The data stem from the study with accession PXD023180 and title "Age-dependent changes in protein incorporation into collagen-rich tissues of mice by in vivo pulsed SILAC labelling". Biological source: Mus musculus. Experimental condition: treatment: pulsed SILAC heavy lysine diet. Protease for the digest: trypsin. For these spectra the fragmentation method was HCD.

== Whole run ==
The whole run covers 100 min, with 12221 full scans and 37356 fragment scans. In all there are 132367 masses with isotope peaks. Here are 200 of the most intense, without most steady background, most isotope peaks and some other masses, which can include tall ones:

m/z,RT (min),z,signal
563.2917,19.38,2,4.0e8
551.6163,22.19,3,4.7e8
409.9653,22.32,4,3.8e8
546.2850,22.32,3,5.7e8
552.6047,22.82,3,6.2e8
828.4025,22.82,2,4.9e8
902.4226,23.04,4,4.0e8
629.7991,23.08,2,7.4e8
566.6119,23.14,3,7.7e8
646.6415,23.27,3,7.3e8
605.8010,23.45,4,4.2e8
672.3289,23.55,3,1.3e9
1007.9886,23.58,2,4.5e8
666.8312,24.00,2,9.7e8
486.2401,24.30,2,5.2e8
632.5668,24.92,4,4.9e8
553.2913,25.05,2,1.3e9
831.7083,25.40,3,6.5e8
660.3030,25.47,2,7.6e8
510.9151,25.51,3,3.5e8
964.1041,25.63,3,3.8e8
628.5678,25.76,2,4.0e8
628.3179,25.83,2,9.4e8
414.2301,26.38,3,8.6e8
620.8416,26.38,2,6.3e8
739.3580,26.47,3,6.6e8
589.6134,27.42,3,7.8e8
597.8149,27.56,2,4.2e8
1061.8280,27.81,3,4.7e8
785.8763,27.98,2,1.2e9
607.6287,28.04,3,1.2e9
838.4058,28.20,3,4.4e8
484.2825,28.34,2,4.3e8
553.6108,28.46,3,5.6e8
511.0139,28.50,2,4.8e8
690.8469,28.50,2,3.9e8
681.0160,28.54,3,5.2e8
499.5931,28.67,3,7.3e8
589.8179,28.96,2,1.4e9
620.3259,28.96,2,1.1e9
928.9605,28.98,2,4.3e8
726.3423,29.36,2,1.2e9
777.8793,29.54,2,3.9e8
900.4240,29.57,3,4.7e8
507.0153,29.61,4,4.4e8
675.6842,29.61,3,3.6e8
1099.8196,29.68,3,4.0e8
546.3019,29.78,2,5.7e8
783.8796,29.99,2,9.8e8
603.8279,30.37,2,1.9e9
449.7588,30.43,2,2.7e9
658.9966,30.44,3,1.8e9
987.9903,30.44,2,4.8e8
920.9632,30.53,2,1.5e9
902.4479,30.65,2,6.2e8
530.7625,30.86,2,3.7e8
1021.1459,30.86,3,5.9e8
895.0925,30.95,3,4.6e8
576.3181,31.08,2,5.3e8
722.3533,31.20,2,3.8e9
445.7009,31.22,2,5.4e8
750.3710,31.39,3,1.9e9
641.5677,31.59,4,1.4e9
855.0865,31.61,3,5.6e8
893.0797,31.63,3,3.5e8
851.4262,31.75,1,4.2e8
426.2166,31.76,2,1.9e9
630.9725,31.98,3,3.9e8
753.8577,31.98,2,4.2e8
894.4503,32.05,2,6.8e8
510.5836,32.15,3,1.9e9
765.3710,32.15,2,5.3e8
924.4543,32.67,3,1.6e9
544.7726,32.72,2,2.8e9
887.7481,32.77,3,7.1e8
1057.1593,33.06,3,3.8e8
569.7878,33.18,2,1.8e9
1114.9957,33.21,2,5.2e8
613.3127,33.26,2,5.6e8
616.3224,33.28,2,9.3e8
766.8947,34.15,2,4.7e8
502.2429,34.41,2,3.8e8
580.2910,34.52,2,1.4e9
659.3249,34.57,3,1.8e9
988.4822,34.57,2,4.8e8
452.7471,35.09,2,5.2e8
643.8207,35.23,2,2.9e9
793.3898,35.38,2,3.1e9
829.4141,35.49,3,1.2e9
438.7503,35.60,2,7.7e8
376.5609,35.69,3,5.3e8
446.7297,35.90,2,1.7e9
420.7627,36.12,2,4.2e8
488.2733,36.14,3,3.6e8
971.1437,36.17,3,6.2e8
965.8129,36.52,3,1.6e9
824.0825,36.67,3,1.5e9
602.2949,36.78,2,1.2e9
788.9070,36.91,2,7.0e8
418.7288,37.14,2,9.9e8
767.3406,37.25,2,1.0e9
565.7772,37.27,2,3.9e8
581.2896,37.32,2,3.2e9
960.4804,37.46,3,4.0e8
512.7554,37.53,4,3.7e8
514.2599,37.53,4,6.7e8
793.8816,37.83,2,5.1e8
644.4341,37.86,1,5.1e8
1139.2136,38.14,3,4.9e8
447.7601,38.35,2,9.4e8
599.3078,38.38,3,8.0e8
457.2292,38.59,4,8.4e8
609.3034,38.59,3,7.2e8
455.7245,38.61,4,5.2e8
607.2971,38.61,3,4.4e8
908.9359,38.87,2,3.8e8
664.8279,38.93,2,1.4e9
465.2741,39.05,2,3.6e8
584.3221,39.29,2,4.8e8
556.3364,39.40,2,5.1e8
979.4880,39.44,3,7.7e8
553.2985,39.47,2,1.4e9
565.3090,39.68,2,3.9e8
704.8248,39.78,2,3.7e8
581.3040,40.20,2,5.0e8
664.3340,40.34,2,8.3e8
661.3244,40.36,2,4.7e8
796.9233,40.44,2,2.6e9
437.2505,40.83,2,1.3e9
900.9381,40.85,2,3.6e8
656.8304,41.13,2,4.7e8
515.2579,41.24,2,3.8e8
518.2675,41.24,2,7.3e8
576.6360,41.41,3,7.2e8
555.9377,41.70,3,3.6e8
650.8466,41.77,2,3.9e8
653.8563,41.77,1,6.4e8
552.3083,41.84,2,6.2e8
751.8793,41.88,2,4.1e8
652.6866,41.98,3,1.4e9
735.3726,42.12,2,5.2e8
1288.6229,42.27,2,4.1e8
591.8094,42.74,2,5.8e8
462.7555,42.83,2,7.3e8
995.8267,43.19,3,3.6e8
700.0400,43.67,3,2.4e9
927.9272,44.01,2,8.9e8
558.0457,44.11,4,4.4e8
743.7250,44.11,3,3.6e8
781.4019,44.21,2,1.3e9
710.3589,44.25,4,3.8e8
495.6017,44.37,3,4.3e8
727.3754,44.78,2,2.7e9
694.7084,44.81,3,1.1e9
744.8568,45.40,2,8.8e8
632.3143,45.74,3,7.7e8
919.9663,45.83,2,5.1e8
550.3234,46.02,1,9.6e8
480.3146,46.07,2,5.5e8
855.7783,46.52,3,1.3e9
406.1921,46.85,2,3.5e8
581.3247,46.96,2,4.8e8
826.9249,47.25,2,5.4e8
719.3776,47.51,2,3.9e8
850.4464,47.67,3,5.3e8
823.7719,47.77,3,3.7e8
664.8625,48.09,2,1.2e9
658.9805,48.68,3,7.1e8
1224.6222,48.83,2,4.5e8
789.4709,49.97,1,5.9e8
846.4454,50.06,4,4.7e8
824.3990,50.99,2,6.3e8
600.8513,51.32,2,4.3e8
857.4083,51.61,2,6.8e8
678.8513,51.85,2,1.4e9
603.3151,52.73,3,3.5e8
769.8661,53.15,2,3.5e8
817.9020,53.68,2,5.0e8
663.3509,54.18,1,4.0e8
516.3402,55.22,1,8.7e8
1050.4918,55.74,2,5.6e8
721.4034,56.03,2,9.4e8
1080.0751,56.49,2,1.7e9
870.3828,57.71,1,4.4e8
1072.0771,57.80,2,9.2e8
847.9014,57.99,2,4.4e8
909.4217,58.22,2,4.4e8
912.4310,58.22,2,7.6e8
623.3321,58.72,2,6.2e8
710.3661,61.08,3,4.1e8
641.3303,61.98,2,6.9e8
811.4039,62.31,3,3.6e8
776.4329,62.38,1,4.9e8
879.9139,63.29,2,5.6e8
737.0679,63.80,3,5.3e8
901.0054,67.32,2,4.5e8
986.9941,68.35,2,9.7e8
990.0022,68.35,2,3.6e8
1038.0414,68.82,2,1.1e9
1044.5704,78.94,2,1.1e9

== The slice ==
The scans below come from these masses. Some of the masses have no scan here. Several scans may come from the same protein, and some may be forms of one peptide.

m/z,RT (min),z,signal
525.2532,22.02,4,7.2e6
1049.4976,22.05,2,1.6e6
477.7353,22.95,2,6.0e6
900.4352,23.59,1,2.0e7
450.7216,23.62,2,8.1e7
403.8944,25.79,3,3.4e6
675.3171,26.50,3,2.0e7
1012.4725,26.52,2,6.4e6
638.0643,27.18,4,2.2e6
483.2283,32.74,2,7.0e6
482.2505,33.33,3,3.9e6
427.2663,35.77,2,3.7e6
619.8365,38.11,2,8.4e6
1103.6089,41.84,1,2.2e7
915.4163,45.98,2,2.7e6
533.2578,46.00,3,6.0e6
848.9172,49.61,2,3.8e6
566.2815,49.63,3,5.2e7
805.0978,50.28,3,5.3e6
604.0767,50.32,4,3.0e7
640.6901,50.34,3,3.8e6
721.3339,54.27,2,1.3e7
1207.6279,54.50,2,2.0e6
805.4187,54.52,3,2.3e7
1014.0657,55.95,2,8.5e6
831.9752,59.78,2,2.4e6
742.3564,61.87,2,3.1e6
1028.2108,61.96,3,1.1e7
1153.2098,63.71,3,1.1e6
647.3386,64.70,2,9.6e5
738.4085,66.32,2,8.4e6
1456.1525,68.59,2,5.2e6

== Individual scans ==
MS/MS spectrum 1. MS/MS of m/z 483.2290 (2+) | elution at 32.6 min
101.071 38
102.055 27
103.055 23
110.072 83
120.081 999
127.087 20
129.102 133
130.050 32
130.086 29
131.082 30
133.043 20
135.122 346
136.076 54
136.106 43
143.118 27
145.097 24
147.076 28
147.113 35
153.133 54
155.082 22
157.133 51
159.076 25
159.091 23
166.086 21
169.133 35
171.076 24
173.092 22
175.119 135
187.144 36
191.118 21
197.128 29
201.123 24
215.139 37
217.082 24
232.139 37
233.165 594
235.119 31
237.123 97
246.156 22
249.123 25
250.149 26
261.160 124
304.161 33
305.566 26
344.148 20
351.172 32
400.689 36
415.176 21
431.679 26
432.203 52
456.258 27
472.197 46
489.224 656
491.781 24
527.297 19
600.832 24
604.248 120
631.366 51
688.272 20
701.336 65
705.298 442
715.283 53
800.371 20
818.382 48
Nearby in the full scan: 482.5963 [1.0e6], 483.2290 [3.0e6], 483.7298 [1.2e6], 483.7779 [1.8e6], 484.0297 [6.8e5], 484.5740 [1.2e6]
Marked peaks:
175.119 → y_1
432.203 → y_3
489.224 → y_4
604.248 → y_5
705.298 → y_6
818.382 → y_7
261.160 → b_2
415.176 → y_3-NH3
472.197 → y_4-NH3
688.272 → y_6-NH3
344.148 → y_6-H2O^2
800.371 → y_7-H2O
400.689 → y_7-H2O^2
233.165 → a_2
127.087 → int. GP-CO
155.082 → int. GP
187.144 → int. LT-CO
197.128 → int. LT-H2O
215.139 → int. LT
217.082 → int. TD
120.081 → imm(F)
133.043 → imm(C(cam))
Potential peptides:
* FLTDGPC(+57.02)R: 99%
Source protein: Sclerostin (Sost, Q99P68)

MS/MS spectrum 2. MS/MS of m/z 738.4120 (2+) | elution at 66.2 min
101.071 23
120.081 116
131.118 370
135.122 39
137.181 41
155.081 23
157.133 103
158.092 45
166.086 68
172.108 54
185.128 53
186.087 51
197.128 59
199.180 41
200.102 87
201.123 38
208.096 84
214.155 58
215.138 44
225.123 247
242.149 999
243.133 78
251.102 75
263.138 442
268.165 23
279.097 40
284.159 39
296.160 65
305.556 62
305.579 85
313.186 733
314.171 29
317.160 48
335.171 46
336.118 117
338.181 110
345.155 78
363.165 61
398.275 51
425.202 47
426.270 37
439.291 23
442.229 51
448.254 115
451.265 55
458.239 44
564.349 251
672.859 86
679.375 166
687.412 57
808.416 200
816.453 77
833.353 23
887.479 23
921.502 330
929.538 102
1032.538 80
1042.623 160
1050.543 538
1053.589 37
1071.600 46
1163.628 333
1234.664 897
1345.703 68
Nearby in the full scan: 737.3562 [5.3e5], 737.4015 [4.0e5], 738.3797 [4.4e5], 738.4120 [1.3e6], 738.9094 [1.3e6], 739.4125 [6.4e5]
Marked peaks:
338.181 → y_2
451.265 → y_3
564.349 → y_4
679.375 → y_5
808.416 → y_6
921.502 → y_7
1050.543 → y_8
1163.628 → y_9
1234.664 → y_10
242.149 → b_2
313.186 → b_3
426.270 → b_4
1032.538 → y_8-H2O
1345.703 → y_11-NH3
672.859 → y_11-H2O^2
225.123 → b_2-NH3
296.160 → b_3-NH3
214.155 → a_2
398.275 → a_4
157.133 → int. AI-CO
172.108 → int. QA-CO
185.128 → int. AI
200.102 → int. QA
215.138 → int. IE-CO
243.133 → int. IE
314.171 → int. AIE
442.229 → int. QAIE
101.071 → imm(Q)
Potential peptides:
* IQAIELEDLLRY: 99%
Source protein: Biglycan (Bgn, P28653)

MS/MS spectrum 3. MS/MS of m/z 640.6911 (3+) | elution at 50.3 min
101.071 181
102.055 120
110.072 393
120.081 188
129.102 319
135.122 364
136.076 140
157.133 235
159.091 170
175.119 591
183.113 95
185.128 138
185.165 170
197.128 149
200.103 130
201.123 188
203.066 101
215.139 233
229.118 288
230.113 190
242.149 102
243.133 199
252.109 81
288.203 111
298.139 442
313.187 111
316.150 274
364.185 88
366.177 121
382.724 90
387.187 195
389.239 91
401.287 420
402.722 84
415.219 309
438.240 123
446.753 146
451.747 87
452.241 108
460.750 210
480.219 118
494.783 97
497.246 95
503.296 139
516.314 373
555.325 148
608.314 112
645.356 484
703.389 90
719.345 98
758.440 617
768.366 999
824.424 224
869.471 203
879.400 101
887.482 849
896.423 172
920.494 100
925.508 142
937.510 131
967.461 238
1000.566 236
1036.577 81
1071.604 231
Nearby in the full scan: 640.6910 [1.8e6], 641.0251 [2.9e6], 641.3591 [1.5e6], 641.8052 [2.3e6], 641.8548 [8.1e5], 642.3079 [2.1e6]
Marked peaks:
175.119 → y_1
288.203 → y_2
401.287 → y_3
516.314 → y_4
645.356 → y_5
758.440 → y_6
887.482 → y_7
1000.566 → y_8
1071.604 → y_9
229.118 → b_2
366.177 → b_3
480.219 → b_4
608.314 → b_5
920.494 → b_8
460.750 → b_8^2
869.471 → y_7-H2O
703.389 → b_6-H2O
451.747 → b_8-H2O^2
452.241 → b_8-NH3^2
201.123 → a_2
157.133 → int. AI-CO
185.128 → int. AI
200.103 → int. QA
215.139 → int. IE-CO
242.149 → int. IQ
243.133 → int. IE
252.109 → int. HN
313.187 → int. IQA
101.071 → imm(Q)
102.055 → imm(E)
110.072 → imm(H)
Potential peptides:
* LDHNKIQAIELEDLLR: 99%
Source protein: Biglycan (Bgn, P28653)

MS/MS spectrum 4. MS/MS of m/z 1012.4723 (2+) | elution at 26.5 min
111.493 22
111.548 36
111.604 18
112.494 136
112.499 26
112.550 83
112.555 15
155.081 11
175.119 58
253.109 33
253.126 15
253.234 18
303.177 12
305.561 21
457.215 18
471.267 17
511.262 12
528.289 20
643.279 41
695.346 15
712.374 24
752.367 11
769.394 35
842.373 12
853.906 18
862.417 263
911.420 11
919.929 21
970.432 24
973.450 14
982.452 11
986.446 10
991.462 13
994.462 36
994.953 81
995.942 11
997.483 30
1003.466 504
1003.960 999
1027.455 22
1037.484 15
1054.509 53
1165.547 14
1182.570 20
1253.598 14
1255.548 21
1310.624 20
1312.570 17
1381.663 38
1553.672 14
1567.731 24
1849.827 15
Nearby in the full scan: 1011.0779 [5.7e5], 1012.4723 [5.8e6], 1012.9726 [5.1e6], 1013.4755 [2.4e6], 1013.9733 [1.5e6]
Marked peaks:
175.119 → y_1
303.177 → y_3
471.267 → y_5
528.289 → y_6
712.374 → y_8
769.394 → y_9
997.483 → y_11
1054.509 → y_12
1182.570 → y_13
1253.598 → y_14
1310.624 → y_15
1381.663 → y_16
1567.731 → y_18
862.417 → y_19^2
919.929 → y_20^2
457.215 → b_4
643.279 → b_6
842.373 → b_9
970.432 → b_10
1027.455 → b_11
1255.548 → b_13
1312.570 → b_14
1553.672 → b_17
1849.827 → b_21
511.262 → y_6-NH3
695.346 → y_8-NH3
752.367 → y_9-NH3
1037.484 → y_12-NH3
1165.547 → y_13-NH3
853.906 → y_19-NH3^2
911.420 → y_20-NH3^2
1003.466 → precursor-H2O^2
1003.960 → precursor-NH3^2
155.081 → int. GP
Potential peptides:
* QGDRGEAGAQGPMGPSGPAGAR: 99%
Source protein: Collagen alpha-1(II) chain (Col2a1, P28481)

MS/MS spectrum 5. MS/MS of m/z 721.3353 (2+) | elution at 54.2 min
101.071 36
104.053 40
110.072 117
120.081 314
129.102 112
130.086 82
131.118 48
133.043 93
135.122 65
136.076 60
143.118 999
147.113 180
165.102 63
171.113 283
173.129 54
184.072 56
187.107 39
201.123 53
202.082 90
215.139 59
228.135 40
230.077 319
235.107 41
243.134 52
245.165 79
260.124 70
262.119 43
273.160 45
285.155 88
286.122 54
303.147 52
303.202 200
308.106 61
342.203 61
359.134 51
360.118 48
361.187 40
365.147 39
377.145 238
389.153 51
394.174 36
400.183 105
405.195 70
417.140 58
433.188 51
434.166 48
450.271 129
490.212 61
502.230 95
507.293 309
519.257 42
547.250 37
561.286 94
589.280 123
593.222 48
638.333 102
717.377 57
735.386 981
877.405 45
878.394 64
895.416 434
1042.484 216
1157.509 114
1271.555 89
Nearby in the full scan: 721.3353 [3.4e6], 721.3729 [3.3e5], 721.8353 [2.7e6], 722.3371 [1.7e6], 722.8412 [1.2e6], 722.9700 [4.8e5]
Marked peaks:
147.113 → y_1
303.202 → y_3
450.271 → y_4
507.293 → y_5
638.333 → y_6
735.386 → y_7
895.416 → y_8
1042.484 → y_9
1157.509 → y_10
1271.555 → y_11
171.113 → b_2
285.155 → b_3
400.183 → b_4
547.250 → b_5
129.102 → y_1-H2O
130.086 → y_1-NH3
878.394 → y_8-NH3
143.118 → a_2
519.257 → a_5
202.082 → int. ND-CO
228.135 → int. IN
230.077 → int. ND
262.119 → int. GFG
286.122 → int. PMG
308.106 → int. FC(+57.02)
361.187 → int. GFGV
377.145 → int. NDF
433.188 → int. PMGF
490.212 → int. PMGFG
589.280 → int. PMGFGV
104.053 → imm(M)
120.081 → imm(F)
133.043 → imm(C(cam))
Potential peptides:
* GINDFC(+57.02)PMGFGVK: 99%
Source protein: Biglycan (Bgn, P28653)

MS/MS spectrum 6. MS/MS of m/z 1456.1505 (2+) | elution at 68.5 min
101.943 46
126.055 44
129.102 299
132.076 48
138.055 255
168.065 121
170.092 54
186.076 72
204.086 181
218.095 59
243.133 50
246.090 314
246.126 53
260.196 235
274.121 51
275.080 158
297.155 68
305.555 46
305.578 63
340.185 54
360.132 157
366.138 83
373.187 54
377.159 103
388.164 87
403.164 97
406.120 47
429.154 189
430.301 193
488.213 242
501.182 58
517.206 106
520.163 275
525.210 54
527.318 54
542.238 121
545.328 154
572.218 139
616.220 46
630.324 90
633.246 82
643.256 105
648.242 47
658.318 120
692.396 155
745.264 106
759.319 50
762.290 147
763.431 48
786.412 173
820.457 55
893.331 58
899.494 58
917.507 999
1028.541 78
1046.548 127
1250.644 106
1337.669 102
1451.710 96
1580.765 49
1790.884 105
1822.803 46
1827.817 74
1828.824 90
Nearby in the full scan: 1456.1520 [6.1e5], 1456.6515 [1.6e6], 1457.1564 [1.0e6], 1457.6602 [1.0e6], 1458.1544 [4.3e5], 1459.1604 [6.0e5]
Marked peaks:
260.196 → y_2
430.301 → y_4
545.328 → y_5
692.396 → y_6
763.431 → y_7
820.457 → y_8
917.507 → y_9
1046.548 → y_10
1250.644 → y_12
1337.669 → y_13
1451.710 → y_14
1580.765 → y_15
1790.884 → y_17
246.090 → b_2
360.132 → b_3
520.163 → b_4
633.246 → b_5
762.290 → b_6
893.331 → b_7
527.318 → y_5-H2O
899.494 → y_9-H2O
1028.541 → y_10-H2O
616.220 → b_5-NH3
745.264 → b_6-NH3
218.095 → a_2
243.133 → int. IE
246.126 → int. C(+57.02)I-CO
274.121 → int. C(+57.02)I
275.080 → int. NC(+57.02)
340.185 → int. PLE
373.187 → int. PGAF
388.164 → int. NC(+57.02)I
403.164 → int. C(+57.02)IE
406.120 → int. MNC(+57.02)
488.213 → int. PGAFD
517.206 → int. NC(+57.02)IE
Potential peptides:
* NMNC(+57.02)IEMGGNPLENSGFEPGAFDGLKL: 99%
Source protein: Biglycan (Bgn, P28653)

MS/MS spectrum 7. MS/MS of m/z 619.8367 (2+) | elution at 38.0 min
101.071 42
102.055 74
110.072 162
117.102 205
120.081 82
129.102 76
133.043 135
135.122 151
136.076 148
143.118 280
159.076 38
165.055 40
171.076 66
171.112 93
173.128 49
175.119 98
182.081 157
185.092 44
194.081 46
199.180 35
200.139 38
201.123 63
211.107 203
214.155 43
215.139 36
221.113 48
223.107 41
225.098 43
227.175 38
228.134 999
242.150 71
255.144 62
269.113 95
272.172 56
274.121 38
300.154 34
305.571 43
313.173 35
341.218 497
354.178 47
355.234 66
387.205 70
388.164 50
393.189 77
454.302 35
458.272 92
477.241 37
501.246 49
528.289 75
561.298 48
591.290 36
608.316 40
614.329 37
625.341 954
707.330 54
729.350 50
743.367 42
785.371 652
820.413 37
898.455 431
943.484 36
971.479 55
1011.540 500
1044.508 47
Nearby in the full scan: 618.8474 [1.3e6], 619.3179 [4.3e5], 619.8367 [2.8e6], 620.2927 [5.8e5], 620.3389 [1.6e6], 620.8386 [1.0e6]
Marked peaks:
175.119 → y_1
272.172 → y_2
528.289 → y_6
625.341 → y_7
313.173 → y_7^2
785.371 → y_8
393.189 → y_8^2
898.455 → y_9
1011.540 → y_10
228.134 → b_2
341.218 → b_3
454.302 → b_4
614.329 → b_5
255.144 → y_2-NH3
608.316 → y_7-NH3
211.107 → b_2-NH3
200.139 → a_2
199.180 → int. LL-CO
214.155 → int. QL-CO
227.175 → int. LL
242.150 → int. QL
274.121 → int. LC(+57.02)
354.178 → int. PGGAA
355.234 → int. QLL
387.205 → int. LLC(+57.02)
101.071 → imm(Q)
133.043 → imm(C(cam))
Potential peptides:
* VQLLC(+57.02)PGGAAPR: 99%
Source protein: Sclerostin (Sost, Q99P68)

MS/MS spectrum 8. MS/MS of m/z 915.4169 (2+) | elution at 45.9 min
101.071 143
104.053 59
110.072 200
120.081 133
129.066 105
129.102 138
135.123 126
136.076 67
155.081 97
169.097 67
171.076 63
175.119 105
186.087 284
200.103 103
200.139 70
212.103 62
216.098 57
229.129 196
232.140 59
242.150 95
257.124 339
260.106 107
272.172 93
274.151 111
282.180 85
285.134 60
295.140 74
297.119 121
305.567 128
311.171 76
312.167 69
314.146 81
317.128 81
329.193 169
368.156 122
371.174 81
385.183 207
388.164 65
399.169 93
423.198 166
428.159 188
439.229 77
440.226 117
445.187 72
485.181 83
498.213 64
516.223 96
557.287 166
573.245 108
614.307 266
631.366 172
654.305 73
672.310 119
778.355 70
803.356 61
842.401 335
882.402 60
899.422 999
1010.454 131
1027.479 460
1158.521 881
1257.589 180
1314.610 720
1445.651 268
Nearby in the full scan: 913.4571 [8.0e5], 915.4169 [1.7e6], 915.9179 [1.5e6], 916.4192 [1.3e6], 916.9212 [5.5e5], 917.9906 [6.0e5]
Marked peaks:
175.119 → y_1
272.172 → y_2
329.193 → y_3
557.287 → y_5
614.307 → y_6
842.401 → y_8
899.422 → y_9
1027.479 → y_10
1158.521 → y_11
1257.589 → y_12
1314.610 → y_13
1445.651 → y_14
129.066 → b_2
186.087 → b_3
257.124 → b_4
385.183 → b_5
516.223 → b_6
573.245 → b_7
672.310 → b_8
803.356 → b_9
312.167 → y_3-NH3
882.402 → y_9-NH3
1010.454 → y_10-NH3
368.156 → b_5-NH3
498.213 → b_6-H2O
654.305 → b_8-H2O
101.071 → a_2
229.129 → a_4
155.081 → int. GP
200.103 → int. AQ
260.106 → int. QM
314.146 → int. GGAQ
317.128 → int. QMG
388.164 → int. GAQM
104.053 → imm(M)
Potential peptides:
* AGGAQMGVMQGPMGPMGPR: 99%
Source protein: Collagen alpha-1(II) chain (Col2a1, P28481)

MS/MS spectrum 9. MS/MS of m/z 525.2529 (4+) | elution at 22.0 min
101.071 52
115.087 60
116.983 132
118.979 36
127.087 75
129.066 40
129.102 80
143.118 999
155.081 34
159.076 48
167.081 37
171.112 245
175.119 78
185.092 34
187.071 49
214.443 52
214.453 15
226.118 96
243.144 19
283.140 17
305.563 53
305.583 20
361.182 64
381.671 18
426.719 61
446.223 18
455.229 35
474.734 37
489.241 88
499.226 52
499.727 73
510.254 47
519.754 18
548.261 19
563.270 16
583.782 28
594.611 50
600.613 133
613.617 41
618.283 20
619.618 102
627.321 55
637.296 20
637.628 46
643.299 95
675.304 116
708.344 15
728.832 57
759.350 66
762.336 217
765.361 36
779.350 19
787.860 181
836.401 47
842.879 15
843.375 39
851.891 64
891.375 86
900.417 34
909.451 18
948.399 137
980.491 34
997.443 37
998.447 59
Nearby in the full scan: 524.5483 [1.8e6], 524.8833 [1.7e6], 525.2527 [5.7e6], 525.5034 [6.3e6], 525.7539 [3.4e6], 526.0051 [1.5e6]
Marked peaks:
175.119 → y_1
361.182 → y_3
489.241 → y_4
618.283 → y_5
675.304 → y_6
762.336 → y_7
381.671 → y_7^2
891.375 → y_8
948.399 → y_9
759.350 → y_14^2
787.860 → y_15^2
851.891 → y_16^2
900.417 → y_17^2
600.613 → y_17^3
619.618 → y_18^3
643.299 → y_19^3
171.112 → b_2
446.223 → b_14^3
779.350 → y_15-NH3^2
842.879 → y_16-H2O^2
843.375 → y_16-NH3^2
143.118 → a_2
127.087 → int. GP-CO
129.066 → int. AG
155.081 → int. GP
159.076 → int. GE-CO
187.071 → int. GE
226.118 → int. PQ
283.140 → int. GPQ
627.321 → int. P(+15.99)RGDKG
101.071 → imm(Q)
Potential peptides:
* GIAGPQGP(+15.99)RGDKGESGEQGER: 65%
Source protein: Collagen alpha-1(II) chain (Col2a1, P28481), if the peptide is right

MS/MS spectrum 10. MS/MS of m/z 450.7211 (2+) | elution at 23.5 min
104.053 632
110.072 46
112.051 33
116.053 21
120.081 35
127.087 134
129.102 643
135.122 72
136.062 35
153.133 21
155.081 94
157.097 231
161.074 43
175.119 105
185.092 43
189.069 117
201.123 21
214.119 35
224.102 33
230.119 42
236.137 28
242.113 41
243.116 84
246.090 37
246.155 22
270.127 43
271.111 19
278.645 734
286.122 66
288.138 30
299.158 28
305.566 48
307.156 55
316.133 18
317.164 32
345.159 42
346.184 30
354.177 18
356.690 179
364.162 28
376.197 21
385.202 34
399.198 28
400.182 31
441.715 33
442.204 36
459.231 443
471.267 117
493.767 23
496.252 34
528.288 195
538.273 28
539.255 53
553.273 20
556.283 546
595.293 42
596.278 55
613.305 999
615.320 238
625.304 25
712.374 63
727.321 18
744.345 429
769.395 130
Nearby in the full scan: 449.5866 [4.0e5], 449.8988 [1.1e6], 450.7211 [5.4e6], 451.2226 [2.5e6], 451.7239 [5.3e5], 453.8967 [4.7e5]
Compared with scan 4, the neutral mass is about 1123.50 Da lighter. The peaks in common include that scan's y_1, y_5, y_6, y_8 and y_9. Moved by the same mass: that scan's b_14 to 189.069 (b_2 here).
Marked peaks:
175.119 → y_1
246.155 → y_2
471.267 → y_5
236.137 → y_5^2
528.288 → y_6
615.320 → y_7
712.374 → y_8
356.690 → y_8^2
769.395 → y_9
385.202 → y_9^2
189.069 → b_2
286.122 → b_3
299.158 → y_7-H2O^2
376.197 → y_9-H2O^2
161.074 → a_2
441.715 → precursor-H2O^2
442.204 → precursor-NH3^2
224.102 → int. GPS-H2O
242.113 → int. GPS
104.053 → imm(M)
Potential peptides:
* MGPSGPAGAR: 99%
Source protein: Collagen alpha-1(II) chain (Col2a1, P28481)

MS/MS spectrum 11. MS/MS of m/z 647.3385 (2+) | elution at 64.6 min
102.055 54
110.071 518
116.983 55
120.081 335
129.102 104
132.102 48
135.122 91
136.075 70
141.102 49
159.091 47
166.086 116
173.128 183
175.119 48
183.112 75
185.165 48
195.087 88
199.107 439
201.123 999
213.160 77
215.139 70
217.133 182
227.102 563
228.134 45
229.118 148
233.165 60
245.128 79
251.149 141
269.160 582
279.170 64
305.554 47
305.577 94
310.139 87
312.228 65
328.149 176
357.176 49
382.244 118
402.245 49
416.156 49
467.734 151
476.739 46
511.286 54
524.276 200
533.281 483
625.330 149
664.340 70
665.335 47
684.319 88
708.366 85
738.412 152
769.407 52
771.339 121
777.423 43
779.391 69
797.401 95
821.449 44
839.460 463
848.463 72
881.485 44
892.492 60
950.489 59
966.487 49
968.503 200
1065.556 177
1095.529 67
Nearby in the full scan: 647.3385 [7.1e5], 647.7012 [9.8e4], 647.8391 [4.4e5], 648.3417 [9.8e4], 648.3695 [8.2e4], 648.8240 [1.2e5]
Marked peaks:
132.102 → y_1
269.160 → y_2
382.244 → y_3
511.286 → y_4
625.330 → y_5
738.412 → y_6
839.460 → y_7
968.503 → y_8
1065.556 → y_9
533.281 → y_9^2
229.118 → b_2
251.149 → y_2-H2O
821.449 → y_7-H2O
950.489 → y_8-H2O
524.276 → y_9-H2O^2
201.123 → a_2
199.107 → int. PE-CO
215.139 → int. TL
227.102 → int. PE
228.134 → int. LN
310.139 → int. PET-H2O
328.149 → int. PET
357.176 → int. LNE
684.319 → int. PETLNE
102.055 → imm(E)
110.071 → imm(H)
Potential peptides:
* DLPETLNELHL: 99%
Source protein: Biglycan (Bgn, P28653)

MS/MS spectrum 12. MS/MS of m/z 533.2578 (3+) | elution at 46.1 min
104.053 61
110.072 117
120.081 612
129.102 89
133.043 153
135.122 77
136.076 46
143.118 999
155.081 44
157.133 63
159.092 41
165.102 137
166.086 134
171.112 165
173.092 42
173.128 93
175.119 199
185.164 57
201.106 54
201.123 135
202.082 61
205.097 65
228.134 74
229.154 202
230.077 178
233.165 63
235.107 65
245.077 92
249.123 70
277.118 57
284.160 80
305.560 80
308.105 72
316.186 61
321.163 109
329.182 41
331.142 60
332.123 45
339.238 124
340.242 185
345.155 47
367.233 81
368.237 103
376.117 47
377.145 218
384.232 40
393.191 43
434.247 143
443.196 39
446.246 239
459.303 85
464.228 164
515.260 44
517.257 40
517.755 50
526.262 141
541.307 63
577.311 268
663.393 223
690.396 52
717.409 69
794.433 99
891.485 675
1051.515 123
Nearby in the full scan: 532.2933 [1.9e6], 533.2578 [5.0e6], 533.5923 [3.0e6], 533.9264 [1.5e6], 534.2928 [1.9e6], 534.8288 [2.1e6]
Against scan 5, the neutral mass is about 156.10 Da heavier. Shared peaks include scan 5's b_2. Shifted by that mass: that scan's y_3 to 459.303 (y_4 here), y_5 to 663.393 (y_6 here), y_6 to 794.433 (y_7 here), y_7 to 891.485 (y_8 here), y_8 to 1051.515 (y_9 here).
Marked peaks:
175.119 → y_1
459.303 → y_4
663.393 → y_6
794.433 → y_7
891.485 → y_8
446.246 → y_8^2
1051.515 → y_9
526.262 → y_9^2
171.112 → b_2
143.118 → a_2
202.082 → int. ND-CO
205.097 → int. GF
228.134 → int. IN
230.077 → int. ND
308.105 → int. FC(+57.02)
377.145 → int. NDF
104.053 → imm(M)
120.081 → imm(F)
133.043 → imm(C(cam))
Potential peptides:
* GINDFC(+57.02)PMGFGVKR: 99%
Source protein: Biglycan (Bgn, P28653)

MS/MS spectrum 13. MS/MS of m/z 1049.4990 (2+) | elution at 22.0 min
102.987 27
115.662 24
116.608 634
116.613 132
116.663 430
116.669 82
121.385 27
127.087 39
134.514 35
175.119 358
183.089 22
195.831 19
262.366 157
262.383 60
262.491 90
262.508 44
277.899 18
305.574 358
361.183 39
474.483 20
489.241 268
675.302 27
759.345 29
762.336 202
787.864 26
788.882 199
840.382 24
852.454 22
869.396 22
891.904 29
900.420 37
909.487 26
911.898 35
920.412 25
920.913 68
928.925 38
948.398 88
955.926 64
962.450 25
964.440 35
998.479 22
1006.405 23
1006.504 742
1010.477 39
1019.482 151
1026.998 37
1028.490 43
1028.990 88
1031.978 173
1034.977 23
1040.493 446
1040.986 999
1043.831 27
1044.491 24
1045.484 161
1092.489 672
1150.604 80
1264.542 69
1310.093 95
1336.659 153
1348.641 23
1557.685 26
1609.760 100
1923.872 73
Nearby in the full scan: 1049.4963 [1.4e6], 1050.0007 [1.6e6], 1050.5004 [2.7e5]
Marked peaks: nothing assigned
Potential peptides: not identified

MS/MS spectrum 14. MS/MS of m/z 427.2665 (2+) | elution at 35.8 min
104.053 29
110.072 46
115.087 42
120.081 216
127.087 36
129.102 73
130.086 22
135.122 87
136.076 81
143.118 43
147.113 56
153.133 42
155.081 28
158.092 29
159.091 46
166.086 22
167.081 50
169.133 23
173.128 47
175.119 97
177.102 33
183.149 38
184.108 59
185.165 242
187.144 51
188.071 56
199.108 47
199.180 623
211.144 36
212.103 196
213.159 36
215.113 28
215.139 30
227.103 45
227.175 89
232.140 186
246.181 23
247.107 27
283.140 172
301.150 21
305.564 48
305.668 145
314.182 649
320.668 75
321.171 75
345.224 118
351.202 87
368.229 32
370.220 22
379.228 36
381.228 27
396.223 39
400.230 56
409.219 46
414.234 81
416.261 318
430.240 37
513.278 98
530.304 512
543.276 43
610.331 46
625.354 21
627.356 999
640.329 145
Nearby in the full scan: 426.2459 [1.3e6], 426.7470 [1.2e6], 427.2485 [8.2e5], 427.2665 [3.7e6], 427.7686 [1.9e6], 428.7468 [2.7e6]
Marked peaks:
175.119 → y_1
232.140 → y_2
345.224 → y_3
416.261 → y_4
530.304 → y_5
627.356 → y_6
314.182 → y_6^2
227.175 → b_2
158.092 → y_1-NH3
215.113 → y_2-NH3
513.278 → y_5-NH3
610.331 → y_6-NH3
305.668 → y_6-NH3^2
199.180 → a_2
183.149 → int. LP-CO
184.108 → int. PN-CO
211.144 → int. LP
212.103 → int. PN
283.140 → int. PNA
396.223 → int. LPNA
Potential peptides:
* LLPNAIGR: 99%
Source protein: Sclerostin (Sost, Q99P68)

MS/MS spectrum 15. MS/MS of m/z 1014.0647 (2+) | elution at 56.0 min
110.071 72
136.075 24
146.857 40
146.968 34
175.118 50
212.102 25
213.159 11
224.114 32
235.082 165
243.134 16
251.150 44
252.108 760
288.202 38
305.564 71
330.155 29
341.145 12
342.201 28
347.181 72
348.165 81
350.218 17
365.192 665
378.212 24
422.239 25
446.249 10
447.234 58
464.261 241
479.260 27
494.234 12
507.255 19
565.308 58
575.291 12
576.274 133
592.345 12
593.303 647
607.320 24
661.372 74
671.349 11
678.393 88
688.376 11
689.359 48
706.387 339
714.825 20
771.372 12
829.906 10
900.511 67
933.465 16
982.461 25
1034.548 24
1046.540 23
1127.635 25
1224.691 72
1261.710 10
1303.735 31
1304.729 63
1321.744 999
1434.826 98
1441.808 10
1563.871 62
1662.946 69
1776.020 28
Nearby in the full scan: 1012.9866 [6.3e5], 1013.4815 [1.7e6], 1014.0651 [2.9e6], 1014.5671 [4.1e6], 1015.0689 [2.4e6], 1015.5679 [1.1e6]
Marked peaks:
175.118 → y_1
288.202 → y_2
1321.744 → y_12
661.372 → y_12^2
1434.826 → y_13
1563.871 → y_14
1662.946 → y_15
1776.020 → y_16
252.108 → b_2
365.192 → b_3
464.261 → b_4
593.303 → b_5
706.387 → b_6
1303.735 → y_12-H2O
1304.729 → y_12-NH3
235.082 → b_2-NH3
347.181 → b_3-H2O
348.165 → b_3-NH3
446.249 → b_4-H2O
447.234 → b_4-NH3
575.291 → b_5-H2O
576.274 → b_5-NH3
688.376 → b_6-H2O
689.359 → b_6-NH3
224.114 → a_2
565.308 → a_5
678.393 → a_6
212.102 → int. PN
213.159 → int. LV
243.134 → int. EI
251.150 → int. HL
342.201 → int. LVE
350.218 → int. HLV
422.239 → int. IPPN
479.260 → int. HLVE
110.071 → imm(H)
Potential peptides:
* NHLVEIPPNLPSSLVELR: 99%
Source protein: Biglycan (Bgn, P28653)

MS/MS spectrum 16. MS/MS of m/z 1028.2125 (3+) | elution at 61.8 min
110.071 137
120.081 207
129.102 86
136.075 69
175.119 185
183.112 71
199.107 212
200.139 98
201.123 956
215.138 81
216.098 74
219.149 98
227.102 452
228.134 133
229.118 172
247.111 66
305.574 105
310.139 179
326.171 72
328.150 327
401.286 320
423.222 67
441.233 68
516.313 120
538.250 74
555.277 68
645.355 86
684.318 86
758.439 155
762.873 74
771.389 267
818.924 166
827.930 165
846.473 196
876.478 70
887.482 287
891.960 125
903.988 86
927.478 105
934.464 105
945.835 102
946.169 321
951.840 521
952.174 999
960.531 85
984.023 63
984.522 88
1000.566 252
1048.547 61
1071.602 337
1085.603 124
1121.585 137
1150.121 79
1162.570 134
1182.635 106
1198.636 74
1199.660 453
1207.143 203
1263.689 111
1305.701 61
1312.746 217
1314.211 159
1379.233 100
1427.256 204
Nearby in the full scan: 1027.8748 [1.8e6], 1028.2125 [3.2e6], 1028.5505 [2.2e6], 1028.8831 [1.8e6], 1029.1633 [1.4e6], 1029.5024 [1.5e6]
Marked peaks:
175.119 → y_1
401.286 → y_3
516.313 → y_4
645.355 → y_5
758.439 → y_6
887.482 → y_7
1000.566 → y_8
1071.602 → y_9
1199.660 → y_10
1312.746 → y_11
846.473 → y_14^2
903.988 → y_15^2
960.531 → y_16^2
1085.603 → y_18^2
1150.121 → y_19^2
1207.143 → y_20^2
1263.689 → y_21^2
1314.211 → y_22^2
1427.256 → y_24^2
951.840 → y_24^3
229.118 → b_2
326.171 → b_3
1162.570 → b_10
1182.635 → y_10-NH3
1198.636 → y_20-NH3^2
1305.701 → y_22-NH3^2
538.250 → b_5-H2O
201.123 → a_2
199.107 → int. PE-CO
200.139 → int. LN-CO
215.138 → int. TL
227.102 → int. PE
228.134 → int. LN
310.139 → int. PET-H2O
328.150 → int. PET
441.233 → int. LPET
555.277 → int. PETLN
684.318 → int. PETLNE
110.071 → imm(H)
952.174 → y_24^3 iso1
Potential peptides:
* DLPETLNELHLDHNKIQAIELEDLLR with an M+1 precursor: 90%
Source protein: Biglycan (Bgn, P28653)

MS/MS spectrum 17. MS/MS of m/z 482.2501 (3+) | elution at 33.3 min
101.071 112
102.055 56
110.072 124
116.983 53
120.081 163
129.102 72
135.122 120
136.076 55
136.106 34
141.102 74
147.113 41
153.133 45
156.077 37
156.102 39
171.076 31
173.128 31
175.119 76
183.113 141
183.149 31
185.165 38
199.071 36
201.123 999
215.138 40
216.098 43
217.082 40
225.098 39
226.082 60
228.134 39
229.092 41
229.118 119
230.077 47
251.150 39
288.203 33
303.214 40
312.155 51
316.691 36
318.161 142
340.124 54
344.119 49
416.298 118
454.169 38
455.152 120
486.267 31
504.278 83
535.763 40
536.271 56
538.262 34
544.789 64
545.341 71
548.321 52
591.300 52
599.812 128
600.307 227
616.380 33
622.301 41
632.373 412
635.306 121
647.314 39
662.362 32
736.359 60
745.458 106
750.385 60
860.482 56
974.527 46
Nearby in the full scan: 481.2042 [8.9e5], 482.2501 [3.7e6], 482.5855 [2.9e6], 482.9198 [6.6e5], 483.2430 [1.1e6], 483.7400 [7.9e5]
Marked peaks:
147.113 → y_1
303.214 → y_2
416.298 → y_3
545.341 → y_4
632.373 → y_5
316.691 → y_5^2
745.458 → y_6
860.482 → y_7
974.527 → y_8
544.789 → y_9^2
229.118 → b_2
129.102 → y_1-H2O
536.271 → y_9-NH3^2
599.812 → y_10-H2O^2
600.307 → y_10-NH3^2
201.123 → a_2
199.071 → int. SE-H2O
217.082 → int. SE
229.092 → int. NN
230.077 → int. ND
344.119 → int. NND
486.267 → int. SELR
101.071 → imm(Q)
102.055 → imm(E)
Potential peptides:
* DLQNNDISELRK: 99%
Source protein: Biglycan (Bgn, P28653)

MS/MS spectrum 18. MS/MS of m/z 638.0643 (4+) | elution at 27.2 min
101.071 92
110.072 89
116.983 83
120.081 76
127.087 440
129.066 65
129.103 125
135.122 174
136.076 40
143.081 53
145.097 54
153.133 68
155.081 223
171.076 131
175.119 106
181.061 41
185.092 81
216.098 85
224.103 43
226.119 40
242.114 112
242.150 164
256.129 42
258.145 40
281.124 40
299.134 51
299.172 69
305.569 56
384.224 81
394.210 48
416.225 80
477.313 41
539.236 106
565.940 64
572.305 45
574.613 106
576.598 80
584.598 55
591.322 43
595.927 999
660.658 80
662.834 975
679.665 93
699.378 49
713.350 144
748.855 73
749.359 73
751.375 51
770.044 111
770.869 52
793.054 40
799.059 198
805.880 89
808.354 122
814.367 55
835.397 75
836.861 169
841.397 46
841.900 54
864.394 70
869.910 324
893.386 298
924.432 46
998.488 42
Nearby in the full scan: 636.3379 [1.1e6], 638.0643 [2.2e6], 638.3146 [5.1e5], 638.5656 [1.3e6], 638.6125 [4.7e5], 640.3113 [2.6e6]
Marked peaks:
175.119 → y_1
416.225 → y_4
699.378 → y_7
998.488 → y_10
662.834 → y_13^2
748.855 → y_15^2
805.880 → y_16^2
841.397 → y_17^2
869.910 → y_18^2
660.658 → y_20^3
679.665 → y_21^3
713.350 → y_22^3
770.044 → y_24^3
799.059 → y_25^3
155.081 → b_2
242.114 → b_3
299.134 → b_4
574.613 → b_19^3
224.103 → b_3-H2O
281.124 → b_4-H2O
394.210 → b_5-H2O
127.087 → a_2
101.071 → int. GA-CO
129.066 → int. GA
143.081 → int. GP(+15.99)-CO
171.076 → int. GP(+15.99)
185.092 → int. PS
242.150 → int. P(+15.99)K
258.145 → int. SGL
299.172 → int. GP(+15.99)K
749.359 → y_15^2 iso1
841.900 → y_17^2 iso1
Potential peptides:
* GPSGLTGP(+15.99)KGANGDP(+15.99)GRP(+15.99)GEP(+15.99)GLP(+15.99)GAR: 70%
Source protein: Collagen alpha-1(II) chain (Col2a1, P28481), if the peptide is right

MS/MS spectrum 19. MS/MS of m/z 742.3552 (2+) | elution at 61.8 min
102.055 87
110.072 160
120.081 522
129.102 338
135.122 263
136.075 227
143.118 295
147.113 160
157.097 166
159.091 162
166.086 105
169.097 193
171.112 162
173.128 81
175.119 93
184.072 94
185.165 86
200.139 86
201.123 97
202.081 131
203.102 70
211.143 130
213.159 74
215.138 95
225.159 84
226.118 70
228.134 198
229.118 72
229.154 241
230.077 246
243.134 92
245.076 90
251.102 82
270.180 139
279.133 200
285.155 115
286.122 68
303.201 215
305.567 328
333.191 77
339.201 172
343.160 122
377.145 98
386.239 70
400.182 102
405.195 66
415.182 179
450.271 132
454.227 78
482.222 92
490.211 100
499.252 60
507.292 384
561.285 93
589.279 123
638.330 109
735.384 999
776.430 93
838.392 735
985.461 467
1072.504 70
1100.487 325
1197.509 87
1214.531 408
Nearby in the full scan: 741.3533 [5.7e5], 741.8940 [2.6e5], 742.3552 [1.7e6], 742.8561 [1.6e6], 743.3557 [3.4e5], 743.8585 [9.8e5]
Against scan 5, the neutral mass is about 42.04 Da heavier. Shared peaks include that scan's y_1, y_3, y_4, y_5, y_6 and y_7.
Marked peaks:
147.113 → y_1
303.201 → y_3
450.271 → y_4
507.292 → y_5
638.330 → y_6
735.384 → y_7
838.392 → y_8
985.461 → y_9
1100.487 → y_10
1214.531 → y_11
157.097 → b_2
270.180 → b_3
499.252 → b_5
229.154 → y_2-NH3
1197.509 → y_11-NH3
482.222 → b_5-NH3
129.102 → a_2
143.118 → int. GI-CO
171.112 → int. GI
200.139 → int. IN-CO
202.081 → int. ND-CO
228.134 → int. IN
230.077 → int. ND
285.155 → int. GIN
286.122 → int. PMG
343.160 → int. IND
377.145 → int. NDF
400.182 → int. GIND
490.211 → int. PMGFG
589.279 → int. PMGFGV
120.081 → imm(F)
Potential peptides:
* VGINDFCPMGFGVK: 99%
Source protein: Biglycan (Bgn, P28653)

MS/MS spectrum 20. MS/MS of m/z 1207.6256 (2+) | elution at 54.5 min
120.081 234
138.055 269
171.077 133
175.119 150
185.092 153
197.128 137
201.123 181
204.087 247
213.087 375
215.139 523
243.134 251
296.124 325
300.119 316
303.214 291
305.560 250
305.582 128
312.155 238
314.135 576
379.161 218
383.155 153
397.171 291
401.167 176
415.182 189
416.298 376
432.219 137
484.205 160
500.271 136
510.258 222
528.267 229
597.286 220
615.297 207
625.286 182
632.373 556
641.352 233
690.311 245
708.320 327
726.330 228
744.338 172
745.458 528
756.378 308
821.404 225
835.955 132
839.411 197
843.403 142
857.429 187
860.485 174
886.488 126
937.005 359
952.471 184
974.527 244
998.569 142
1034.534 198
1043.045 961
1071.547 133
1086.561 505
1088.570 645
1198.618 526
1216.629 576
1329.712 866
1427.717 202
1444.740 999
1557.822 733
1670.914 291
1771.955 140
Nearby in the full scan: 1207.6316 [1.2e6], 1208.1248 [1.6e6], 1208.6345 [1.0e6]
Relative to scan 17, this peptide measures about 969.51 Da heavier. Recurring here: scan 17's y_2, y_3, y_5, y_6, y_7 and y_8. Moved by the same mass: scan 17's b_2 to 1198.618 (b_11 here).
Marked peaks:
303.214 → y_2
416.298 → y_3
632.373 → y_5
745.458 → y_6
860.485 → y_7
974.527 → y_8
1088.570 → y_9
1216.629 → y_10
1329.712 → y_11
1444.740 → y_12
1557.822 → y_13
1670.914 → y_14
835.955 → y_14^2
1771.955 → y_15
886.488 → y_15^2
937.005 → y_16^2
1043.045 → y_18^2
1086.561 → y_19^2
243.134 → b_2
744.338 → b_7
857.429 → b_8
1198.618 → b_11
1071.547 → y_9-NH3
1427.717 → y_12-NH3
1034.534 → y_18-NH3^2
312.155 → b_3-H2O
625.286 → b_6-H2O
726.330 → b_7-H2O
839.411 → b_8-H2O
215.139 → a_2
185.092 → int. SP
201.123 → int. IS
213.087 → int. PD
296.124 → int. PDT-H2O
300.119 → int. SPD
314.135 → int. PDT
401.167 → int. SPDT
415.182 → int. PDTT
528.267 → int. PDTTL
641.352 → int. PDTTLL
Potential peptides:
* EISPDTTLLDLQNNDISELRK: 99%
Source protein: Biglycan (Bgn, P28653)

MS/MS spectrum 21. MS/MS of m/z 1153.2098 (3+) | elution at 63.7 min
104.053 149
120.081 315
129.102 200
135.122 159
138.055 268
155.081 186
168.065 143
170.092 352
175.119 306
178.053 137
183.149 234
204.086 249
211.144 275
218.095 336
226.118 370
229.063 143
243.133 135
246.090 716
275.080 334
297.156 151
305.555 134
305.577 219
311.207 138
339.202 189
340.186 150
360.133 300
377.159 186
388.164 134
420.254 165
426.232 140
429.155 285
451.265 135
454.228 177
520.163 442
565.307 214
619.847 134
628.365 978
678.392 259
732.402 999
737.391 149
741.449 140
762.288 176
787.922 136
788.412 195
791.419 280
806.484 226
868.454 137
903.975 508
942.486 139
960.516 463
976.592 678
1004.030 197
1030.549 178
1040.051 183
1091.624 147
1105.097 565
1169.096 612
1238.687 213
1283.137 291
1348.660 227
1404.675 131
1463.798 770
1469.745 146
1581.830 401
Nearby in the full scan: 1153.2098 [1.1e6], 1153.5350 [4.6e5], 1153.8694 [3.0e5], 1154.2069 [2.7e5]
Relative to scan 6, this peptide measures about 546.32 Da heavier. Recurring here: scan 6's b_2, b_3, b_4 and b_6. Moved by the same mass: that scan's y_9 to 1463.798 (y_13 here).
Marked peaks:
175.119 → y_1
451.265 → y_3
565.307 → y_4
678.392 → y_5
806.484 → y_6
976.592 → y_8
1091.624 → y_9
1238.687 → y_10
619.847 → y_10^2
1463.798 → y_13
732.402 → y_13^2
942.486 → y_17^2
1169.096 → y_21^2
1283.137 → y_24^2
1348.660 → y_25^2
246.090 → b_2
360.133 → b_3
520.163 → b_4
762.288 → b_6
787.922 → y_14-H2O^2
788.412 → y_14-NH3^2
1404.675 → y_26-NH3^2
229.063 → b_2-NH3
218.095 → a_2
155.081 → int. PG
183.149 → int. PL-CO
211.144 → int. PL
226.118 → int. PGA
243.133 → int. IE
275.080 → int. NC(+57.02)
340.186 → int. PLE
388.164 → int. NC(+57.02)I
454.228 → int. NPLE
104.053 → imm(M)
120.081 → imm(F)
Potential peptides:
* NMNC(+57.02)IEMGGNPLENSGFEPGAFDGLKLNYLR: 90%
Source protein: Biglycan (Bgn, P28653)

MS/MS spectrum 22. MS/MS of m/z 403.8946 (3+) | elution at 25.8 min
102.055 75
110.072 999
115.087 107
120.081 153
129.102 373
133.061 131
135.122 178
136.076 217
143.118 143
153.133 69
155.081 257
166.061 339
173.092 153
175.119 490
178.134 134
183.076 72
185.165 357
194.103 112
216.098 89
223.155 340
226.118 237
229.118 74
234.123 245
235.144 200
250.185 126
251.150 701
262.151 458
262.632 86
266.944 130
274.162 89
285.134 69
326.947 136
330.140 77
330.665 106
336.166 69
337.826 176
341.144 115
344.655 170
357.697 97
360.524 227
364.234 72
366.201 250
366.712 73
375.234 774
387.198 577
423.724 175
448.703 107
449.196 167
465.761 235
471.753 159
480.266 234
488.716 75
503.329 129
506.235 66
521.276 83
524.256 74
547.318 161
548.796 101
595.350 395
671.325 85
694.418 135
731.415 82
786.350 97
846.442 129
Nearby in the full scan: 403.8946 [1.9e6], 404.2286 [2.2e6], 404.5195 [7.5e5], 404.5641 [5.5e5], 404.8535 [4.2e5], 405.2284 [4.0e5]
Marked peaks:
175.119 → y_1
262.151 → y_2
375.234 → y_3
503.329 → y_4
731.415 → y_6
846.442 → y_7
423.724 → y_7^2
480.266 → y_8^2
548.796 → y_9^2
366.201 → y_9^3
251.150 → b_2
364.234 → b_3
357.697 → y_6-NH3^2
471.753 → y_8-NH3^2
465.761 → b_8-H2O^2
223.155 → a_2
229.118 → int. LD
110.072 → imm(H)
Potential peptides:
* LHLDNNKLSR: 99%
Source protein: Biglycan (Bgn, P28653)

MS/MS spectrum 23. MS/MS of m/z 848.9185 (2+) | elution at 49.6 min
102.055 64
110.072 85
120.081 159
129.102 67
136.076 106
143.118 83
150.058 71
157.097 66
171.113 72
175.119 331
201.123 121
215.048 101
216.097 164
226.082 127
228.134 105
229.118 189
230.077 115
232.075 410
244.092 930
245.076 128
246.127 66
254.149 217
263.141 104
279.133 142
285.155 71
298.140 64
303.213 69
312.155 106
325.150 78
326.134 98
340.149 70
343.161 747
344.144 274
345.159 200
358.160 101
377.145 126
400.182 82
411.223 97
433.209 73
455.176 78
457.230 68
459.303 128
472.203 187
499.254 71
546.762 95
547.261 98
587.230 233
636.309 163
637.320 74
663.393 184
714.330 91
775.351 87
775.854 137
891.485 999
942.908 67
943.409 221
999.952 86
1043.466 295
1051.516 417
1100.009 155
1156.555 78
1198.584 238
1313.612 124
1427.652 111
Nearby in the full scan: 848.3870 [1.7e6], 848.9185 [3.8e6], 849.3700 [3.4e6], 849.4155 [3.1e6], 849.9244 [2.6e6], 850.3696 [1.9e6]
Relative to scan 12, this peptide measures about 99.07 Da heavier. Recurring here: that scan's y_1, y_4, y_6, y_8 and y_9.
Marked peaks:
175.119 → y_1
303.213 → y_2
459.303 → y_4
663.393 → y_6
891.485 → y_8
1051.516 → y_9
1198.584 → y_10
1313.612 → y_11
1427.652 → y_12
714.330 → y_12^2
157.097 → b_2
499.254 → b_5
129.102 → a_2
285.155 → int. GIN
343.161 → int. IND
377.145 → int. NDF
400.182 → int. GIND
120.081 → imm(F)
Potential peptides:
* VGINDFC(+57.02)PMGFGVKR: 99%
Source protein: Biglycan (Bgn, P28653)

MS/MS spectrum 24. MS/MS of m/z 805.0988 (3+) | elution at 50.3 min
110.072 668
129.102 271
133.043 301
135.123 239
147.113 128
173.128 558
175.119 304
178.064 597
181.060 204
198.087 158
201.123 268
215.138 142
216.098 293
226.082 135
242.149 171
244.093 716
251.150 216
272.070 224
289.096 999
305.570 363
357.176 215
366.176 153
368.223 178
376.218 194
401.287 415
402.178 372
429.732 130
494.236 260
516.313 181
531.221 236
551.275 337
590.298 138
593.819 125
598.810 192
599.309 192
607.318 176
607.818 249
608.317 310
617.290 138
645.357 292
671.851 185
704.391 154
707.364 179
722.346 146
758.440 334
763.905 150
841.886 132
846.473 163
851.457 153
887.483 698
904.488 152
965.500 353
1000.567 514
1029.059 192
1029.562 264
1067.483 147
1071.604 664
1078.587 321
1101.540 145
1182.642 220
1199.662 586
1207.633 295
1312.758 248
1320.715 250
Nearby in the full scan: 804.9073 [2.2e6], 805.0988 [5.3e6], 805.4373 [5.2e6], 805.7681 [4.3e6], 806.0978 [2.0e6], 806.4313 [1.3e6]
Against scan 3, the neutral mass is about 493.22 Da heavier. Recurring here: that scan's y_1, y_3, y_4, y_5, y_6, y_7, y_8 and y_9. Moved by the same mass, divided by the ion's charge: that scan's b_2 to 722.346 (b_6 here), b_5 to 1101.540 (b_9 here), b_8^2 to 707.364 (b_12^2 here).
Marked peaks:
175.119 → y_1
401.287 → y_3
516.313 → y_4
645.357 → y_5
758.440 → y_6
887.483 → y_7
1000.567 → y_8
1071.604 → y_9
1199.662 → y_10
1312.758 → y_11
846.473 → y_14^2
1029.059 → y_17^2
244.093 → b_2
357.176 → b_3
494.236 → b_4
607.318 → b_5
722.346 → b_6
1101.540 → b_9
551.275 → b_9^2
607.818 → b_10^2
671.851 → b_11^2
707.364 → b_12^2
763.905 → b_13^2
1182.642 → y_10-NH3
226.082 → b_2-H2O
590.298 → b_5-NH3
598.810 → b_10-H2O^2
599.309 → b_10-NH3^2
216.098 → a_2
242.149 → int. IQ
251.150 → int. LH
366.176 → int. HLD
110.072 → imm(H)
608.317 → b_10^2 iso1
1029.562 → y_17^2 iso1
Potential peptides:
* NELHLDHNKIQAIELEDLLR: 99%
Source protein: Biglycan (Bgn, P28653)

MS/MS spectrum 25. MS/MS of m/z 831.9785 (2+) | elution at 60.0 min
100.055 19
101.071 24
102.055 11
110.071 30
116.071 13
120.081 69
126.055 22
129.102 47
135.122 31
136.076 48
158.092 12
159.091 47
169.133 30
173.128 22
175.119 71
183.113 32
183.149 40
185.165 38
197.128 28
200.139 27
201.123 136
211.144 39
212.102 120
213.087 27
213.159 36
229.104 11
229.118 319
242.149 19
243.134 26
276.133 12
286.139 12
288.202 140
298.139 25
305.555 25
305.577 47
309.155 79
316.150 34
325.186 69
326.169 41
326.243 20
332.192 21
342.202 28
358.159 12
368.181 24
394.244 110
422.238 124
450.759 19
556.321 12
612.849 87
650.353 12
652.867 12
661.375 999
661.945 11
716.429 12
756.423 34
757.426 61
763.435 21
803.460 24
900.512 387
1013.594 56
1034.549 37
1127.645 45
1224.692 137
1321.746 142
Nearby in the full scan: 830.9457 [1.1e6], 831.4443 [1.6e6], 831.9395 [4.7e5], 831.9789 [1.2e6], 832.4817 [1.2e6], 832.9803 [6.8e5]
Against scan 15, this peptide measures about 364.17 Da lighter. The peaks in common include scan 15's y_1, y_2, y_12 and y_12^2.
Marked peaks:
175.119 → y_1
288.202 → y_2
716.429 → y_6
803.460 → y_7
900.512 → y_8
450.759 → y_8^2
1013.594 → y_9
1127.645 → y_10
1224.692 → y_11
612.849 → y_11^2
1321.746 → y_12
661.375 → y_12^2
229.118 → b_2
342.202 → b_3
650.353 → b_6
763.435 → b_7
1034.549 → b_10
158.092 → y_1-NH3
652.867 → y_12-NH3^2
201.123 → a_2
183.149 → int. IP-CO
185.165 → int. LV-CO
211.144 → int. IP
212.102 → int. PN
213.159 → int. LV
243.134 → int. EI
309.155 → int. PPN
325.186 → int. PNL
422.238 → int. IPPN
102.055 → imm(E)
Potential peptides:
* VEIPPNLPSSLVELR: 99%
Source protein: Biglycan (Bgn, P28653)

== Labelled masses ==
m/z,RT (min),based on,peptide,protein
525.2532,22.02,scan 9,GIAGPQGP(+15.99)RGDKGESGEQGER (uncertain),"Col2a1, if the peptide is right"
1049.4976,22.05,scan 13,unlabelled,-
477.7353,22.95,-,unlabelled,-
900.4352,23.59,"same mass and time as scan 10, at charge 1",MGPSGPAGAR,Col2a1
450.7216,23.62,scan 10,MGPSGPAGAR,Col2a1
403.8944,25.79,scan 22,LHLDNNKLSR,Bgn
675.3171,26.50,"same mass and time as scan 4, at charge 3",QGDRGEAGAQGPMGPSGPAGAR,Col2a1
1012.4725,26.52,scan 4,QGDRGEAGAQGPMGPSGPAGAR,Col2a1
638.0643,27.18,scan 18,GPSGLTGP(+15.99)KGANGDP(+15.99)GRP(+15.99)GEP(+15.99)GLP(+15.99)GAR (uncertain),"Col2a1, if the peptide is right"
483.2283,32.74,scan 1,FLTDGPC(+57.02)R,Sost
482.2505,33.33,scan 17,DLQNNDISELRK,Bgn
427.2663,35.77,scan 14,LLPNAIGR,Sost
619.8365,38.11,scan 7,VQLLC(+57.02)PGGAAPR,Sost
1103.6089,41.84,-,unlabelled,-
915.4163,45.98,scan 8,AGGAQMGVMQGPMGPMGPR,Col2a1
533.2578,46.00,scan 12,GINDFC(+57.02)PMGFGVKR,Bgn
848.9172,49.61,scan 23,VGINDFC(+57.02)PMGFGVKR,Bgn
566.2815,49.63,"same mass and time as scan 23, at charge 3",VGINDFC(+57.02)PMGFGVKR,Bgn
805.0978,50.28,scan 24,NELHLDHNKIQAIELEDLLR,Bgn
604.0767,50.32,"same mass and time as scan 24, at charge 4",NELHLDHNKIQAIELEDLLR,Bgn
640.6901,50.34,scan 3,LDHNKIQAIELEDLLR,Bgn
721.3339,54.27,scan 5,GINDFC(+57.02)PMGFGVK,Bgn
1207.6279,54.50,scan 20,EISPDTTLLDLQNNDISELRK,Bgn
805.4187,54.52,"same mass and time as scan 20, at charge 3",EISPDTTLLDLQNNDISELRK,Bgn
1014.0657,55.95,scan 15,NHLVEIPPNLPSSLVELR,Bgn
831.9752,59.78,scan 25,VEIPPNLPSSLVELR,Bgn
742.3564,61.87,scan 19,VGINDFCPMGFGVK,Bgn
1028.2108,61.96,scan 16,DLPETLNELHLDHNKIQAIELEDLLR with an M+1 precursor,Bgn
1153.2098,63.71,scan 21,NMNC(+57.02)IEMGGNPLENSGFEPGAFDGLKLNYLR,Bgn
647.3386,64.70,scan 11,DLPETLNELHL,Bgn
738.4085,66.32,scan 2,IQAIELEDLLRY,Bgn
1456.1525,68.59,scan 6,NMNC(+57.02)IEMGGNPLENSGFEPGAFDGLKL,Bgn

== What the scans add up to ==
- Scans 1, 7 and 14: 3 peptides of Sclerostin (Sost, Q99P68). These scans cover residues 86-93, 112-119 and 142-153 of its 211 residues.
- Scans 2, 3, 5, 6, 11, 12, 15, 16, 17, 19, 20, 21, 22, 23, 24 and 25: 16 peptides of Biglycan (Bgn, P28653). These scans cover residues 88-108, 149-166, 185-215, 227-253, 283-292 and 316-330 of its 369 residues.
- Scans 4, 8 and 10: 3 peptides of Collagen alpha-1(II) chain (Col2a1, P28481). These scans cover residues 191-209 and 1085-1106 of its 1487 residues. Scans 9 and 18 may belong here too.